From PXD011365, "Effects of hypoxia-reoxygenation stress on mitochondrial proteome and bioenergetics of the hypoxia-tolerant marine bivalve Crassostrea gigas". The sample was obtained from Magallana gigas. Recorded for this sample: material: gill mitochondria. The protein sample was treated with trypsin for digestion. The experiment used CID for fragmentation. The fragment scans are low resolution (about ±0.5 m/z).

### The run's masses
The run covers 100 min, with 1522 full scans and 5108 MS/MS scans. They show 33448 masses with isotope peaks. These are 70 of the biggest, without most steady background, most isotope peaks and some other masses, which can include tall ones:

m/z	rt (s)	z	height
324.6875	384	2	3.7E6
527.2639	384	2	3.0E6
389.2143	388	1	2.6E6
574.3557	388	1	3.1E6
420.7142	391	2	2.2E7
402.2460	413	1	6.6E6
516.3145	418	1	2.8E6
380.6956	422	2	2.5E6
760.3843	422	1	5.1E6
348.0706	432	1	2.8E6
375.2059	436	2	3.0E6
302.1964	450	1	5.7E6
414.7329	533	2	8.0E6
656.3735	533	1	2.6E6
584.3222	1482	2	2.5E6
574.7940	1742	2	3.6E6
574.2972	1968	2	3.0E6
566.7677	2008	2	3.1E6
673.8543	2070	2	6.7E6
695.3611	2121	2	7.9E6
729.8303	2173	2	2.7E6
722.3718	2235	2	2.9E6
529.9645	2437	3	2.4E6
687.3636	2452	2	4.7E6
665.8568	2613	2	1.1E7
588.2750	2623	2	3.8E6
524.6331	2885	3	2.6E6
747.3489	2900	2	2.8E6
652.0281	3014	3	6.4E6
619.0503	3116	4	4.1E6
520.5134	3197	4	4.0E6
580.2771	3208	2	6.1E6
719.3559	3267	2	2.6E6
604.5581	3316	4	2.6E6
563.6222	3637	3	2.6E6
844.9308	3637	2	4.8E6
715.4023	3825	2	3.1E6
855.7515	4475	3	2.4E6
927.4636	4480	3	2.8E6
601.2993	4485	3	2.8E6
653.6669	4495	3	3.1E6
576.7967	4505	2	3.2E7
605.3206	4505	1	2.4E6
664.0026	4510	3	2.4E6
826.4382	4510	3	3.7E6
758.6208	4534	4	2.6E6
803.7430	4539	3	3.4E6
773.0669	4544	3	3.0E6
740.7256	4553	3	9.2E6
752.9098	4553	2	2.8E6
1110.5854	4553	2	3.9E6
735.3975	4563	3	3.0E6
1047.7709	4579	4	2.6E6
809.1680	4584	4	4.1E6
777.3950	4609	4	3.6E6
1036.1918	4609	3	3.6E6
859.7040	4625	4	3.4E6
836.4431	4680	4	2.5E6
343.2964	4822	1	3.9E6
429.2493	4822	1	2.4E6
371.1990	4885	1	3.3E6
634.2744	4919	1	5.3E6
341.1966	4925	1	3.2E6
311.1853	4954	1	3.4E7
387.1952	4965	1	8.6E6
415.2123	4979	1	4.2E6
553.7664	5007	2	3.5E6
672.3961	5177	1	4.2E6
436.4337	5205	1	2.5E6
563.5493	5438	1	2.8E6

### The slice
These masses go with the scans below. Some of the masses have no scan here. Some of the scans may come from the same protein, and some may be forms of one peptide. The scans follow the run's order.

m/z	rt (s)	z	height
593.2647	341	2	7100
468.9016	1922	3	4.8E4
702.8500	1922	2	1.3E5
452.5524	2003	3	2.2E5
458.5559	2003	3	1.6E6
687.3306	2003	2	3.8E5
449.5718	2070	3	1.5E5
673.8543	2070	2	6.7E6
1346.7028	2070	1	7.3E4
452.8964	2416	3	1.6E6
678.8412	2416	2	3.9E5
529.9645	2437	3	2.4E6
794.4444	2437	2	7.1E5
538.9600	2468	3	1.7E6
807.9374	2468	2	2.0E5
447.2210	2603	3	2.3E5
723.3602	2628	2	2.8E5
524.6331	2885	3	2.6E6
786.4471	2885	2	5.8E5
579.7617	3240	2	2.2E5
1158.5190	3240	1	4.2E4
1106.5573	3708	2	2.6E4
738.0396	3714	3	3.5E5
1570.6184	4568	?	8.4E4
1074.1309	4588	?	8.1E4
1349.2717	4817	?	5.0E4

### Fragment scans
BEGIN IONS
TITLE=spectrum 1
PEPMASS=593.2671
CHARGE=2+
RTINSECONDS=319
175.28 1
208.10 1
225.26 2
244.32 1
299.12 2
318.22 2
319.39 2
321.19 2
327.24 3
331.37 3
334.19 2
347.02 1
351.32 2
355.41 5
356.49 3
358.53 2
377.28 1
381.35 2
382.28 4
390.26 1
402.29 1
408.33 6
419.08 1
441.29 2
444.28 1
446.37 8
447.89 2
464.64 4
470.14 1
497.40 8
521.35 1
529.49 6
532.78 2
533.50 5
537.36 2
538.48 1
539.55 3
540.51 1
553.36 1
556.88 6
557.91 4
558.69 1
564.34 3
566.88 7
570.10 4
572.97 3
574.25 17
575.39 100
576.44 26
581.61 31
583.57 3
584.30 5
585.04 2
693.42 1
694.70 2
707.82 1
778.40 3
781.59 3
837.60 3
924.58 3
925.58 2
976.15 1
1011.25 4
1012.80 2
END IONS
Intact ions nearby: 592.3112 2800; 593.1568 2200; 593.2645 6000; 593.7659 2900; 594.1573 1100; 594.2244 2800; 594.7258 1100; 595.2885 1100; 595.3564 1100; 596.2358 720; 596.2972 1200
Assigned peaks: 408.33 = y_4 | 924.58 = y_10 | 778.40 = b_9 | 331.37 = b_4-H2O | 574.25 = b_7-H2O | 564.34 = a_7 | 584.30 = p-H2O++ | 925.58 = y_10 isotope
Candidates, best first:
#1 SSSSGSVGESSSK (85%)
Protein: Keratin, type I cytoskeletal 10 (KRT10, P13645, Homo sapiens) (or a close relative), a common contaminant

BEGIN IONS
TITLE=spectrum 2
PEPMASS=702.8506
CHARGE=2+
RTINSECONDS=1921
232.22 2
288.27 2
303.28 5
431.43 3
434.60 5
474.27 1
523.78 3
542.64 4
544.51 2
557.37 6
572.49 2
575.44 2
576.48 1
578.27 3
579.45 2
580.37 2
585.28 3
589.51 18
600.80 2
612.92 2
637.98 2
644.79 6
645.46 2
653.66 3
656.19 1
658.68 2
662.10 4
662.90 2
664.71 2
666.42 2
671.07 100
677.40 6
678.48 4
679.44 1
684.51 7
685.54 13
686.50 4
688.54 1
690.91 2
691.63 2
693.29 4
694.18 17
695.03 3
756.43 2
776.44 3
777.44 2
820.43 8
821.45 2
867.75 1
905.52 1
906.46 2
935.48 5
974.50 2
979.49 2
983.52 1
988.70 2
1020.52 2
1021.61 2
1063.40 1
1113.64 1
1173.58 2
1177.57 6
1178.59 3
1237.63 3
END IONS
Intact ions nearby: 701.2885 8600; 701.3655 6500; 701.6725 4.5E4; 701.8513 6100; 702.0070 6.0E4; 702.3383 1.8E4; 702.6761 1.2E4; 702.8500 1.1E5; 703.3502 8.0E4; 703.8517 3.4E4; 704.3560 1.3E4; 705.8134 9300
Assigned peaks: 303.28 = y_3 +AGR | 431.43 = y_4 +K | 544.51 = y_5 +L | 820.43 = y_7 +EM(ox) | 935.48 = y_8 +D | 1177.57 = y_10 +NQ | 589.51 = y_10++ | 585.28 = b_5 | 1173.58 = b_10 | 557.37 = a_5 | 694.18 = p-H2O++ | 821.45 = y_7 isotope | 1178.59 = y_10 isotope
Candidates, best first:
#1 VQNQDEM(ox)LKAGR (99%)
Protein: ADP/ATP translocase (CGI_10025401, K1R0Y9, Magallana gigas)

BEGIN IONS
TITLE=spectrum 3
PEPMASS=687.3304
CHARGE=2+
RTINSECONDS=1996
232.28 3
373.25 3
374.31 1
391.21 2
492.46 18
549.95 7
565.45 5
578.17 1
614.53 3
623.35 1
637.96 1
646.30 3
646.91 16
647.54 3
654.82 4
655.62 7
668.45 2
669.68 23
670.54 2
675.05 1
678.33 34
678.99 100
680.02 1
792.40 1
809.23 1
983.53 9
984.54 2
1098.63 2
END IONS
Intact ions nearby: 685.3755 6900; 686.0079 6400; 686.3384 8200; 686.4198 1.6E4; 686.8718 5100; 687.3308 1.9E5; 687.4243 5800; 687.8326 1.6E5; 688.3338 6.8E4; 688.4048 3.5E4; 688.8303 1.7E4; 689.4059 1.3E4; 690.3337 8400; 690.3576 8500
Assigned peaks: 565.45 = y_4 | 983.53 = y_8 | 492.46 = y_8++ | 1098.63 = y_9 +N(deam) | 549.95 = y_9++ | 391.21 = b_3 +QFN(deam) | 373.25 = b_3-H2O | 678.33 = p-H2O++ | 984.54 = y_8 isotope
Candidates, best first:
#1 QFN(deam)GM(ox)VDVYRK (99%)
Protein: ADP/ATP translocase (CGI_10025401, K1R0Y9, Magallana gigas)

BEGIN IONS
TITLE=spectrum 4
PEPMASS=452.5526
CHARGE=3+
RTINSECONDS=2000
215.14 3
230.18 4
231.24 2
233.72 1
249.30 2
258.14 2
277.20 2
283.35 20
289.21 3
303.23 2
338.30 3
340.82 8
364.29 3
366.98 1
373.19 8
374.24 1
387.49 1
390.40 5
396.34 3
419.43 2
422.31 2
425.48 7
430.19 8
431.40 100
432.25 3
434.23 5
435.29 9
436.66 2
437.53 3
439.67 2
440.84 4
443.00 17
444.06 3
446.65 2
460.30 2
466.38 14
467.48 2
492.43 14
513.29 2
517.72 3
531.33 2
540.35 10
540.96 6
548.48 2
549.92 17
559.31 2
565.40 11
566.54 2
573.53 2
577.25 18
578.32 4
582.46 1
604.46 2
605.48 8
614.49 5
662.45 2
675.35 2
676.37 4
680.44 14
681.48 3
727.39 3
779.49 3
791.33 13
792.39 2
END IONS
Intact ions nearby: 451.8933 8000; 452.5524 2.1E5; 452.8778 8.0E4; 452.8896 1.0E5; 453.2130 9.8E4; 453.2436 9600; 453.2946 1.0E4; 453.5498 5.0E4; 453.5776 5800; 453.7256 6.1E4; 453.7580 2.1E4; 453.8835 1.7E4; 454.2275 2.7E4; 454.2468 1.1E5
Against scan 3, this peptide measures about 18.01 Da lighter. Shared peaks include scan 3's y_4 and y_8++. Moved by the same mass: that scan's b_3 to 373.19.
Assigned peaks: 466.38 = y_3 +YRK | 565.40 = y_4 +V | 283.35 = y_4++ | 680.44 = y_5 +D | 340.82 = y_5++ | 779.49 = y_6 +V | 390.40 = y_6++ | 492.43 = y_8++ +GM(ox) | 373.19 = b_3 +(pyro)-QFN | 430.19 = b_4 +G | 577.25 = b_5 +M(ox) | 289.21 = b_5++ | 676.37 = b_6 +V | 791.33 = b_7 +D | 396.34 = b_7++ | 605.48 = b_10++ +VYR | 662.45 = y_5-H2O | 540.35 = y_9-H2O++ | 374.24 = b_3 isotope | 467.48 = y_3 isotope | 566.54 = y_4 isotope | 578.32 = b_5 isotope | 681.48 = y_5 isotope | 792.39 = b_7 isotope
Candidates, best first:
#1 (pyro)-QFNGM(ox)VDVYRK (99%)
Protein: ADP/ATP translocase (CGI_10025401, K1R0Y9, Magallana gigas)

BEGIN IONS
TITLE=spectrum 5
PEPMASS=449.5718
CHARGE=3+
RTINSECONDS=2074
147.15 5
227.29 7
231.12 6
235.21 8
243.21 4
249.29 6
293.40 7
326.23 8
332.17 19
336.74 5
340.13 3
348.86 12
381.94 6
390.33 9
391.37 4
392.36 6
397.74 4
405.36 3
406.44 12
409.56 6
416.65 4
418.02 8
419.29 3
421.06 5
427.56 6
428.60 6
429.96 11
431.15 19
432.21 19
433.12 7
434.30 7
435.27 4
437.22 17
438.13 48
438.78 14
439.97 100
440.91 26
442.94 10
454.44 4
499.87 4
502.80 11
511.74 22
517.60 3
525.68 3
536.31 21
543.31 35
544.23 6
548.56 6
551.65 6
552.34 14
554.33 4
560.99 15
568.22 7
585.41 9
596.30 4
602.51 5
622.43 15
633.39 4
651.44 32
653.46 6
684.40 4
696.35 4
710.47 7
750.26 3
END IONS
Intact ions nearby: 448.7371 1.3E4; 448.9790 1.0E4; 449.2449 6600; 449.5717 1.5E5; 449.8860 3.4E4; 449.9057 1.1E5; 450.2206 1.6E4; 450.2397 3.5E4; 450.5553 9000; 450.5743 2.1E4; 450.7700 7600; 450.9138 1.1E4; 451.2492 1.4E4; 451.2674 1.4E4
Assigned peaks: 147.15 = y_1 +K | 536.31 = y_4 +EM(ox)L | 651.44 = y_5 +D | 560.99 = y_9++ | 227.29 = b_2 +LL | 454.44 = b_4 +VQ | 696.35 = b_6 +NQ | 348.86 = b_6++ | 406.44 = b_7++ +D | 437.22 = b_4-NH3 | 326.23 = b_3 or y_5++ | 390.33 = y_6++ or y_3-NH3
Candidates, best first:
#1 LLVQNQDEM(ox)LK (99%)
Protein: ADP/ATP translocase (CGI_10025401, K1R0Y9, Magallana gigas)

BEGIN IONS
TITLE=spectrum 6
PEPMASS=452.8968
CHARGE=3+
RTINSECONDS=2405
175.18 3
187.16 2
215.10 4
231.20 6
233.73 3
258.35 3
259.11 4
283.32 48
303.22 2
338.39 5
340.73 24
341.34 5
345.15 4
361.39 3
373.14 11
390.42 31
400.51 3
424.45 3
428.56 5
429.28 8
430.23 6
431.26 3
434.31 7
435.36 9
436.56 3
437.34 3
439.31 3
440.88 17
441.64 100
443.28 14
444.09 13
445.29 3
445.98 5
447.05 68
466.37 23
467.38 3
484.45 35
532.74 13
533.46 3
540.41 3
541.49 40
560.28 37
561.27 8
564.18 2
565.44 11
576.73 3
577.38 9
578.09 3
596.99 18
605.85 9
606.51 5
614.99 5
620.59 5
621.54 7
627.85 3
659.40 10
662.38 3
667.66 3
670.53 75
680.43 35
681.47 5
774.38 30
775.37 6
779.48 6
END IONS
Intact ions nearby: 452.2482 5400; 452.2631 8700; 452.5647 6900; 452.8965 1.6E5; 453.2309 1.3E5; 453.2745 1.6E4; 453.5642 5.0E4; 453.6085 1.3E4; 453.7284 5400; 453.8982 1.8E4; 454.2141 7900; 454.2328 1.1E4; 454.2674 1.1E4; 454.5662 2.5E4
Relative to scan 4, this peptide measures about 1.03 Da heavier. The peaks in common include that scan's y_3, y_4, y_4++, y_5, y_5++, y_6 and y_6++.
Assigned peaks: 303.22 = y_2 +RK | 466.37 = y_3 +Y | 565.44 = y_4 +V | 283.32 = y_4++ | 680.43 = y_5 +D | 340.73 = y_5++ | 779.48 = y_6 +V | 390.42 = y_6++ | 484.45 = y_8++ +GM | 541.49 = y_9++ +N | 614.99 = y_10++ +F | 373.14 = b_3-NH3 | 429.28 = b_4-H2O | 560.28 = b_5-H2O | 659.40 = b_6-H2O | 774.38 = b_7-H2O | 596.99 = b_10-H2O++ | 605.85 = b_10++ or y_10-H2O++ | 447.05 = p-H2O+++ | 467.38 = y_3 isotope | 561.27 = b_5-H2O isotope | 681.47 = y_5 isotope
Candidates, best first:
#1 QFNGMVDVYRK (99%)
Protein: ADP/ATP translocase (CGI_10025401, K1R0Y9, Magallana gigas)

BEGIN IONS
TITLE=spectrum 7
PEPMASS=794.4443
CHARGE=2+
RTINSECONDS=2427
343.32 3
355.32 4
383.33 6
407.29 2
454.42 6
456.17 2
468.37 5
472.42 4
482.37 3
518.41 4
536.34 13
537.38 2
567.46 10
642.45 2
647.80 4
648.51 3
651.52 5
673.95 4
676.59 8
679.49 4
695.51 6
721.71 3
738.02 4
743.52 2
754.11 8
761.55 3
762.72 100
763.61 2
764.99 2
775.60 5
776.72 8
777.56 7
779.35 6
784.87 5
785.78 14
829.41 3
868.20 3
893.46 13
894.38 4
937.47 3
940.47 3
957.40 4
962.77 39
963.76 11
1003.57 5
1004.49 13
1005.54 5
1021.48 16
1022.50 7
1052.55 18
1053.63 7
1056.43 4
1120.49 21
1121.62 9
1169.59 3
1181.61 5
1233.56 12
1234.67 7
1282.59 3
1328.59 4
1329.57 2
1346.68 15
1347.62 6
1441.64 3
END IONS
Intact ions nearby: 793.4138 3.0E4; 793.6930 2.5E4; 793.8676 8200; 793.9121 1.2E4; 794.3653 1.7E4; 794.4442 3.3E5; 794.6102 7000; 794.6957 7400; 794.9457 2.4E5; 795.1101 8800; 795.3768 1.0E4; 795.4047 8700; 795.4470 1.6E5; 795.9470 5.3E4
Against scan 5, this peptide measures about 241.18 Da heavier. Shared peaks include scan 5's y_4. Shifted by that mass: that scan's b_2 to 468.37 (b_4 here), b_4 to 695.51 (b_6 here), b_6 to 937.47 (b_8 here).
Assigned peaks: 407.29 = y_3 +M(ox)LK | 536.34 = y_4 +E | 779.35 = y_6 +QD | 893.46 = y_7 +N | 1021.48 = y_8 +Q | 1120.49 = y_9 +V | 1233.56 = y_10 +L | 1346.68 = y_11 +L | 673.95 = y_11++ | 738.02 = y_12++ +K | 355.32 = b_3 +IKL | 468.37 = b_4 +L | 567.46 = b_5 +V | 695.51 = b_6 +Q | 937.47 = b_8 +NQ | 1052.55 = b_9 +D | 1181.61 = b_10 +E | 1441.64 = b_12 +M(ox)L | 1004.49 = y_8-NH3 | 785.78 = p-H2O++ | 537.38 = y_4 isotope | 894.38 = y_7 isotope | 1005.54 = y_8-NH3 isotope | 1022.50 = y_8 isotope | 1053.63 = b_9 isotope | 1121.62 = y_9 isotope | 1234.67 = y_10 isotope | 1347.62 = y_11 isotope
Candidates, best first:
#1 IKLLVQNQDEM(ox)LK (99%)
Protein: ADP/ATP translocase (CGI_10025401, K1R0Y9, Magallana gigas)

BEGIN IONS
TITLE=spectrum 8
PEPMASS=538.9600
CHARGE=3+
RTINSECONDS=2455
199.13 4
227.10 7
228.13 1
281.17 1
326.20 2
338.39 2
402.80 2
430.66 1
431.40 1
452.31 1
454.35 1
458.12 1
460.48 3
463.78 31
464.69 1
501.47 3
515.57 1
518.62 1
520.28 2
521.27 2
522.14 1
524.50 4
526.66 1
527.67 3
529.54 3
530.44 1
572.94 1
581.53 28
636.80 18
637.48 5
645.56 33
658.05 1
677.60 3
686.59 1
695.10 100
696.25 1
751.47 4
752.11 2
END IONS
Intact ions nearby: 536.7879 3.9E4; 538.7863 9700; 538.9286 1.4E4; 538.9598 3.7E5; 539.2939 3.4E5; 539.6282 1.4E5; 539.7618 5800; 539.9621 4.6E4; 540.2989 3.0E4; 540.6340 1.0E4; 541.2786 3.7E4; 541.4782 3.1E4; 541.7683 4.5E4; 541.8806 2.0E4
Assigned peaks: 402.80 = y_7++ | 460.48 = y_8++ +D | 524.50 = y_9++ +Q | 581.53 = y_10++ +N | 645.56 = y_11++ +Q | 695.10 = y_12++ +V | 463.78 = y_12+++ | 751.47 = y_13++ +L | 501.47 = y_13+++ | 227.10 = b_2 +LL | 199.13 = a_2 | 636.80 = y_11-NH3++ or y_11-H2O++
Candidates, best first:
#1 LLVQNQDEMLKAGR (99%)
Protein: ADP/ATP translocase (CGI_10025401, K1R0Y9, Magallana gigas)

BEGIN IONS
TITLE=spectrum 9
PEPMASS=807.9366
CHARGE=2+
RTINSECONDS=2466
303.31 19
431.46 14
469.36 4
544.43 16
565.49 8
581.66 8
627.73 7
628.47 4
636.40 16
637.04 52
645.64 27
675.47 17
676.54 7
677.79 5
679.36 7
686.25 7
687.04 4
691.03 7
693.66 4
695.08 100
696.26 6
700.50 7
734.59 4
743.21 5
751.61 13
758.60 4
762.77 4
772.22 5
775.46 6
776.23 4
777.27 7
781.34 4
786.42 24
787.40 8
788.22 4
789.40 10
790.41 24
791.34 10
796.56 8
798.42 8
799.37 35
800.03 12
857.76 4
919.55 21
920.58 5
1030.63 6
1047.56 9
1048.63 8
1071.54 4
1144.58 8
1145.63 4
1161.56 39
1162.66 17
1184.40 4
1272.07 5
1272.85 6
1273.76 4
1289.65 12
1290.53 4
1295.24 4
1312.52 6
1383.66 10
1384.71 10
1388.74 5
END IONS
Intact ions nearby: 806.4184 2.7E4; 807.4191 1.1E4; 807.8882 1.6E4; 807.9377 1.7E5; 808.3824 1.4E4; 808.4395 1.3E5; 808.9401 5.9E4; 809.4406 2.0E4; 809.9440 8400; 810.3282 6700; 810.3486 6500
The same neutral mass as scan 8, in a different charge state and at about the same time. Recurring here: that scan's y_10++, y_11++, y_12++ and y_13++.
Assigned peaks: 303.31 = y_3 +AGR | 431.46 = y_4 +K | 544.43 = y_5 +L | 675.47 = y_6 +M | 919.55 = y_8 +DE | 1047.56 = y_9 +Q | 1161.56 = y_10 +N | 581.66 = y_10++ | 1289.65 = y_11 +Q | 645.64 = y_11++ | 1388.74 = y_12 +V | 695.08 = y_12++ | 751.61 = y_13++ +L | 1071.54 = b_9 | 1383.66 = b_12 +LKA | 786.42 = y_7-H2O | 1030.63 = y_9-NH3 | 1144.58 = y_10-NH3 | 636.40 = y_11-H2O++ | 679.36 = b_6-NH3 | 799.37 = p-H2O++ | 676.54 = y_6 isotope | 787.40 = y_7-H2O isotope | 920.58 = y_8 isotope | 1145.63 = y_10-NH3 isotope | 1162.66 = y_10 isotope | 1290.53 = y_11 isotope | 1384.71 = b_12 isotope
Candidates, best first:
#1 LLVQNQDEMLKAGR (99%)
Protein: ADP/ATP translocase (CGI_10025401, K1R0Y9, Magallana gigas)

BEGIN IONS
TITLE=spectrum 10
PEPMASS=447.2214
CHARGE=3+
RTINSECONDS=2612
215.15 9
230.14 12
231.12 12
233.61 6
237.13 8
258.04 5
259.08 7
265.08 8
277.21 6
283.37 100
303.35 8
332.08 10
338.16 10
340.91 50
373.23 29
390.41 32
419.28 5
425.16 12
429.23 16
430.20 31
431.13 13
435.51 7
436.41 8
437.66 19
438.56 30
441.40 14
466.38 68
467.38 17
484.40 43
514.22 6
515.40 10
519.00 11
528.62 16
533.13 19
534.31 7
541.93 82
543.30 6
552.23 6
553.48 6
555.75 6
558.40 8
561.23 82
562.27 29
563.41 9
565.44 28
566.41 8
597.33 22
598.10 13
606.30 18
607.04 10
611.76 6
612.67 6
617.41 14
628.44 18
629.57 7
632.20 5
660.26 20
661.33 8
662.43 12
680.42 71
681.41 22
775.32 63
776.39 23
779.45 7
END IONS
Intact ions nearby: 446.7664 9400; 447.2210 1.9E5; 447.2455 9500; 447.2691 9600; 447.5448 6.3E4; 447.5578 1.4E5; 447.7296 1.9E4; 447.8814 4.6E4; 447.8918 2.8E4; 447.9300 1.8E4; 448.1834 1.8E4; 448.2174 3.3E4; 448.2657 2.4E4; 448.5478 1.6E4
Against scan 4, this peptide measures about 15.99 Da lighter. Shared peaks include scan 4's b_4, y_3, y_4, y_4++, y_5, y_5++, y_6 and y_6++. Shifted by that mass, divided by the ion's charge: scan 4's b_5 to 561.23, b_6 to 660.26, b_7 to 775.32, b_10++ to 597.33, y_8++ to 484.40.
Assigned peaks: 303.35 = y_2 +RK | 466.38 = y_3 +Y | 565.44 = y_4 +V | 283.37 = y_4++ | 680.42 = y_5 +D | 340.91 = y_5++ | 779.45 = y_6 +V | 390.41 = y_6++ | 484.40 = y_8++ +GM | 259.08 = b_2 +(pyro)-QF | 373.23 = b_3 +N | 430.20 = b_4 +G | 561.23 = b_5 +M | 660.26 = b_6 +V | 775.32 = b_7 +D | 437.66 = b_8++ +V | 597.33 = b_10++ +YR | 543.30 = b_5-H2O | 441.40 = p-H2O+++ | 467.38 = y_3 isotope | 562.27 = b_5 isotope | 566.41 = y_4 isotope | 661.33 = b_6 isotope | 681.41 = y_5 isotope | 776.39 = b_7 isotope
Candidates, best first:
#1 (pyro)-QFNGMVDVYRK (99%)
Protein: ADP/ATP translocase (CGI_10025401, K1R0Y9, Magallana gigas)

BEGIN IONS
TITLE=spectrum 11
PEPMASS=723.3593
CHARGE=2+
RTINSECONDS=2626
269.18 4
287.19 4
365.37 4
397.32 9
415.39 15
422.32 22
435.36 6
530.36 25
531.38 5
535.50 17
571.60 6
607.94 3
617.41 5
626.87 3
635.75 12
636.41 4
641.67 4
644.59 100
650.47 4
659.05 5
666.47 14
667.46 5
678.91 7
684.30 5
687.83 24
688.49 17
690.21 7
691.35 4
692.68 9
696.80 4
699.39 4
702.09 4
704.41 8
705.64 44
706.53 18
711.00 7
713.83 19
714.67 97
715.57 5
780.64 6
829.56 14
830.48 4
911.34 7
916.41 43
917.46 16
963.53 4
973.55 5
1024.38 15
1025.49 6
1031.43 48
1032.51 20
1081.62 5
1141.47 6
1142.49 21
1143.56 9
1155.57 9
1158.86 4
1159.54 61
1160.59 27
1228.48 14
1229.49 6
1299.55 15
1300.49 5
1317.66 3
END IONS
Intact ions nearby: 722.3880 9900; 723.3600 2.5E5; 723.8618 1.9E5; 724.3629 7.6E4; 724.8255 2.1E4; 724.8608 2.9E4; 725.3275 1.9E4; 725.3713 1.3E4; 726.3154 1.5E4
Assigned peaks: 365.37 = y_3 +FAK | 422.32 = y_4 +G | 535.50 = y_5 +L | 666.47 = y_6 +M | 829.56 = y_7 +Y | 916.41 = y_8 +S | 1031.43 = y_9 +D | 1159.54 = y_10 +Q | 644.59 = y_11++ +K | 687.83 = y_12++ +S | 287.19 = b_3 +ASK | 530.36 = b_5 +QD | 617.41 = b_6 +S | 911.34 = b_8 +YM | 1024.38 = b_9 +L | 1081.62 = b_10 +G | 1228.48 = b_11 +F | 1299.55 = b_12 +A | 1141.47 = y_10-H2O | 1142.49 = y_10-NH3 | 269.18 = b_3-H2O | 397.32 = b_4-H2O | 415.39 = b_4 or y_7++ | 714.67 = p-H2O++ | 531.38 = b_5 isotope | 667.46 = y_6 isotope | 830.48 = y_7 isotope | 917.46 = y_8 isotope | 1025.49 = b_9 isotope | 1032.51 = y_9 isotope | 1143.56 = y_10-NH3 isotope | 1160.59 = y_10 isotope | 1229.49 = b_11 isotope | 1300.49 = b_12 isotope
Candidates, best first:
#1 ASKQDSYMLGFAK (99%)
Protein: ADP/ATP translocase (CGI_10025401, K1R0Y9, Magallana gigas)

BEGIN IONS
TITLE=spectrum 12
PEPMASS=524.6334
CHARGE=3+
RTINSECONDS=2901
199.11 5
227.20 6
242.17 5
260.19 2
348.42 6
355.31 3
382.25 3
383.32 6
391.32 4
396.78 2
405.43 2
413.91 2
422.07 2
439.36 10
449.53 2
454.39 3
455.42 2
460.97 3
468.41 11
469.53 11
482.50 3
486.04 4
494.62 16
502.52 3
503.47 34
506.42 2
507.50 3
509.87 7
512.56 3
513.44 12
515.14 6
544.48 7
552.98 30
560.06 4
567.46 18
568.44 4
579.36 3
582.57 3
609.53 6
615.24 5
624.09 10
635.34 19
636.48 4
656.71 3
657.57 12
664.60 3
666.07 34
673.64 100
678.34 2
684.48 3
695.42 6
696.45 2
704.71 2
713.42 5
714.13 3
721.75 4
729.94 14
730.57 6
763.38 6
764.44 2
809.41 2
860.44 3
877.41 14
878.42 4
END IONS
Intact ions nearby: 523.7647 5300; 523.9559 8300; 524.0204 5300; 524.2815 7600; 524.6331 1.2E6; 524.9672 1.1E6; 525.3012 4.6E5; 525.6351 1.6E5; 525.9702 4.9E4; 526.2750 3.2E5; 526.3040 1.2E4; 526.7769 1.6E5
Against scan 7, the neutral mass is about 16.00 Da lighter. The peaks in common include scan 7's b_3, b_4, b_5 and b_6. Moved by the same mass, divided by the ion's charge: that scan's y_3 to 391.32, y_6 to 763.38, y_7 to 877.41, y_11++ to 666.07, y_12++ to 729.94.
Assigned peaks: 260.19 = y_2 +LK | 391.32 = y_3 +M | 635.34 = y_5 +DE | 763.38 = y_6 +Q | 382.25 = y_6++ | 877.41 = y_7 +N | 439.36 = y_7++ | 503.47 = y_8++ +Q | 552.98 = y_9++ +V | 609.53 = y_10++ +L | 666.07 = y_11++ +L | 729.94 = y_12++ +K | 355.31 = b_3 +IKL | 468.41 = b_4 +L | 567.46 = b_5 +V | 695.42 = b_6 +Q | 405.43 = b_7++ +N | 713.42 = b_12++ | 568.44 = b_5 isotope | 636.48 = y_5 isotope | 696.45 = b_6 isotope | 764.44 = y_6 isotope | 878.42 = y_7 isotope
Candidates, best first:
#1 IKLLVQNQDEMLK (99%)
Protein: ADP/ATP translocase (CGI_10025401, K1R0Y9, Magallana gigas)

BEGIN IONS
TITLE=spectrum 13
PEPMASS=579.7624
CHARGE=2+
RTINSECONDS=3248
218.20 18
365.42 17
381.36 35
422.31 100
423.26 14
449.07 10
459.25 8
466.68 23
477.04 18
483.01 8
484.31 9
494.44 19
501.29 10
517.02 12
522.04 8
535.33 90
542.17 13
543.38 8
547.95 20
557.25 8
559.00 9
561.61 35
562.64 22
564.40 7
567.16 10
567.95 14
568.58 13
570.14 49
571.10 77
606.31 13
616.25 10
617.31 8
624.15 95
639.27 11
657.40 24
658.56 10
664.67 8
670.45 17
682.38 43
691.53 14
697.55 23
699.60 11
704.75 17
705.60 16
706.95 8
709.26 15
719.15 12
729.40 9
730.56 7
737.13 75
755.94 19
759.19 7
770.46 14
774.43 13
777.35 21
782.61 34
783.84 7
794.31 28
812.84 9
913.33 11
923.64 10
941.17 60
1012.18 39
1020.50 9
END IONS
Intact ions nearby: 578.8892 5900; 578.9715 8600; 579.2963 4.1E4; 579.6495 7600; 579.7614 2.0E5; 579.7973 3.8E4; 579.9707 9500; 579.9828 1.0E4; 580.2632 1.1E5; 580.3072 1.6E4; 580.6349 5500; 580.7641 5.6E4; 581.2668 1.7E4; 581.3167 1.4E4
Against scan 11, this peptide measures about 287.19 Da lighter. Shared peaks include scan 11's y_3, y_4 and y_5. Moved by the same mass: that scan's b_8 to 624.15 (b_5 here), b_9 to 737.13 (b_6 here), b_10 to 794.31 (b_7 here), b_11 to 941.17 (b_8 here), b_12 to 1012.18 (b_9 here).
Assigned peaks: 218.20 = y_2 +AK | 365.42 = y_3 +F | 422.31 = y_4 +G | 535.33 = y_5 +L | 682.38 = y_6 +M(ox) | 477.04 = b_4 | 624.15 = b_5 +M(ox) | 737.13 = b_6 +L | 794.31 = b_7 +G | 941.17 = b_8 +F | 1012.18 = b_9 +A | 459.25 = b_4-H2O | 777.35 = b_7-NH3 | 571.10 = p-H2O++ | 423.26 = y_4 isotope
Candidates, best first:
#1 (pyro)-QDSYM(ox)LGFAK (99%)
Protein: ADP/ATP translocase (CGI_10025401, K1R0Y9, Magallana gigas)

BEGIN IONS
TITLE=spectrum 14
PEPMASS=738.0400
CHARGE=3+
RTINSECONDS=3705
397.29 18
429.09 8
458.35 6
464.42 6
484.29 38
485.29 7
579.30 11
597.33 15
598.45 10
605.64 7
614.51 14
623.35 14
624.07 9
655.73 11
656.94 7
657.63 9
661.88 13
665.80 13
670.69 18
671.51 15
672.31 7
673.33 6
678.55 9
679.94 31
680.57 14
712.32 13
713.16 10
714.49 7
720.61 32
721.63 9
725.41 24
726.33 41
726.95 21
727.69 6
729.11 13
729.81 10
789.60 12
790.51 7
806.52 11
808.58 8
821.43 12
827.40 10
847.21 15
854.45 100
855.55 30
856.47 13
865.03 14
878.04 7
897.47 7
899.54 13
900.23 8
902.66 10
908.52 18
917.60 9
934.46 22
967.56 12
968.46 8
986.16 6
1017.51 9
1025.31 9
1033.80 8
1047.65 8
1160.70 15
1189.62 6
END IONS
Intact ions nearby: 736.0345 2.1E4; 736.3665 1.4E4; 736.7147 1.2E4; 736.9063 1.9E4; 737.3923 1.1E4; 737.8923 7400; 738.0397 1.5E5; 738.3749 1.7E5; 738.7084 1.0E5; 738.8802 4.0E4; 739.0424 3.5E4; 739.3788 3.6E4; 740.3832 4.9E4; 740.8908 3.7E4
Assigned peaks: 397.29 = y_3 +SYK | 484.29 = y_4 +S | 597.33 = y_5 +I | 725.41 = y_6 +Q | 854.45 = y_7 +E | 967.56 = y_8 +I | 655.73 = y_11++ +DNN | 712.32 = y_12++ +I | 827.40 = y_14++ +TE | 878.04 = y_15++ +T | 934.46 = y_16++ +L | 458.35 = b_4 | 1017.51 = b_9 | 623.35 = b_11++ +NN | 679.94 = b_12++ +I | 808.58 = b_14++ +EQ | 865.03 = b_15++ +I | 908.52 = b_16++ +S | 1033.80 = b_18++ +SY | 579.30 = y_5-H2O | 614.51 = b_11-H2O++ | 899.54 = b_16-H2O++ | 485.29 = y_4 isotope | 855.55 = y_7 isotope | 968.46 = y_8 isotope
Candidates, best first:
#1 SKELTTEIDNNIEQISSYK (99%)
Protein: Keratin, type I cytoskeletal 10 (KRT10, P13645, Homo sapiens) (or a close relative), a common contaminant

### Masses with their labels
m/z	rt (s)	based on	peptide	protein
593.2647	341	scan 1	SSSSGSVGESSSK	KRT10 of Homo sapiens (or a close relative), a contaminant
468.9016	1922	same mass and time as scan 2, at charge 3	VQNQDEM(ox)LKAGR	ADP/ATP translocase (K1R0Y9)
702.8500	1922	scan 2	VQNQDEM(ox)LKAGR	ADP/ATP translocase (K1R0Y9)
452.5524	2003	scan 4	(pyro)-QFNGM(ox)VDVYRK	ADP/ATP translocase (K1R0Y9)
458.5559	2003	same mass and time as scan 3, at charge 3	QFN(deam)GM(ox)VDVYRK	ADP/ATP translocase (K1R0Y9)
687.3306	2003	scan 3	QFN(deam)GM(ox)VDVYRK	ADP/ATP translocase (K1R0Y9)
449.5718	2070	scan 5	LLVQNQDEM(ox)LK	ADP/ATP translocase (K1R0Y9)
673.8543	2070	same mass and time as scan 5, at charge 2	LLVQNQDEM(ox)LK	ADP/ATP translocase (K1R0Y9)
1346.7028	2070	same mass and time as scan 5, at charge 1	LLVQNQDEM(ox)LK	ADP/ATP translocase (K1R0Y9)
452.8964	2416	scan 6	QFNGMVDVYRK	ADP/ATP translocase (K1R0Y9)
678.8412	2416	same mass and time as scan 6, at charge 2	QFNGMVDVYRK	ADP/ATP translocase (K1R0Y9)
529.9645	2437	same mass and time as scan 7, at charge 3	IKLLVQNQDEM(ox)LK	ADP/ATP translocase (K1R0Y9)
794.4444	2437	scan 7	IKLLVQNQDEM(ox)LK	ADP/ATP translocase (K1R0Y9)
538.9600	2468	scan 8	LLVQNQDEMLKAGR	ADP/ATP translocase (K1R0Y9)
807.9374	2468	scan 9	LLVQNQDEMLKAGR	ADP/ATP translocase (K1R0Y9)
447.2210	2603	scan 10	(pyro)-QFNGMVDVYRK	ADP/ATP translocase (K1R0Y9)
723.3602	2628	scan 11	ASKQDSYMLGFAK	ADP/ATP translocase (K1R0Y9)
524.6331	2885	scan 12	IKLLVQNQDEMLK	ADP/ATP translocase (K1R0Y9)
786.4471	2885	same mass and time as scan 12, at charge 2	IKLLVQNQDEMLK	ADP/ATP translocase (K1R0Y9)
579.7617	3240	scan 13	(pyro)-QDSYM(ox)LGFAK	ADP/ATP translocase (K1R0Y9)
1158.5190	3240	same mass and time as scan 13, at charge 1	(pyro)-QDSYM(ox)LGFAK	ADP/ATP translocase (K1R0Y9)
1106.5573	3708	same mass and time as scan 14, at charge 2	SKELTTEIDNNIEQISSYK	KRT10 of Homo sapiens (or a close relative), a contaminant
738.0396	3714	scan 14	SKELTTEIDNNIEQISSYK	KRT10 of Homo sapiens (or a close relative), a contaminant
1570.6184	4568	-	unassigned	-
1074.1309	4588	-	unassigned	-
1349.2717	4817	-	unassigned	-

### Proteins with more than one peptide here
- Scans 1 and 14: 2 peptides of Keratin, type I cytoskeletal 10 (KRT10, P13645, Homo sapiens), a common contaminant. These scans cover residues 344-362 and 568-580 of its 584 residues.
- Scans 2, 3, 4, 5, 6, 7, 8, 9, 10, 11, 12 and 13: 7 peptides of ADP/ATP translocase (CGI_10025401, K1R0Y9, Magallana gigas). These scans cover residues 32-47, 102-114 and 155-165 of its 306 residues.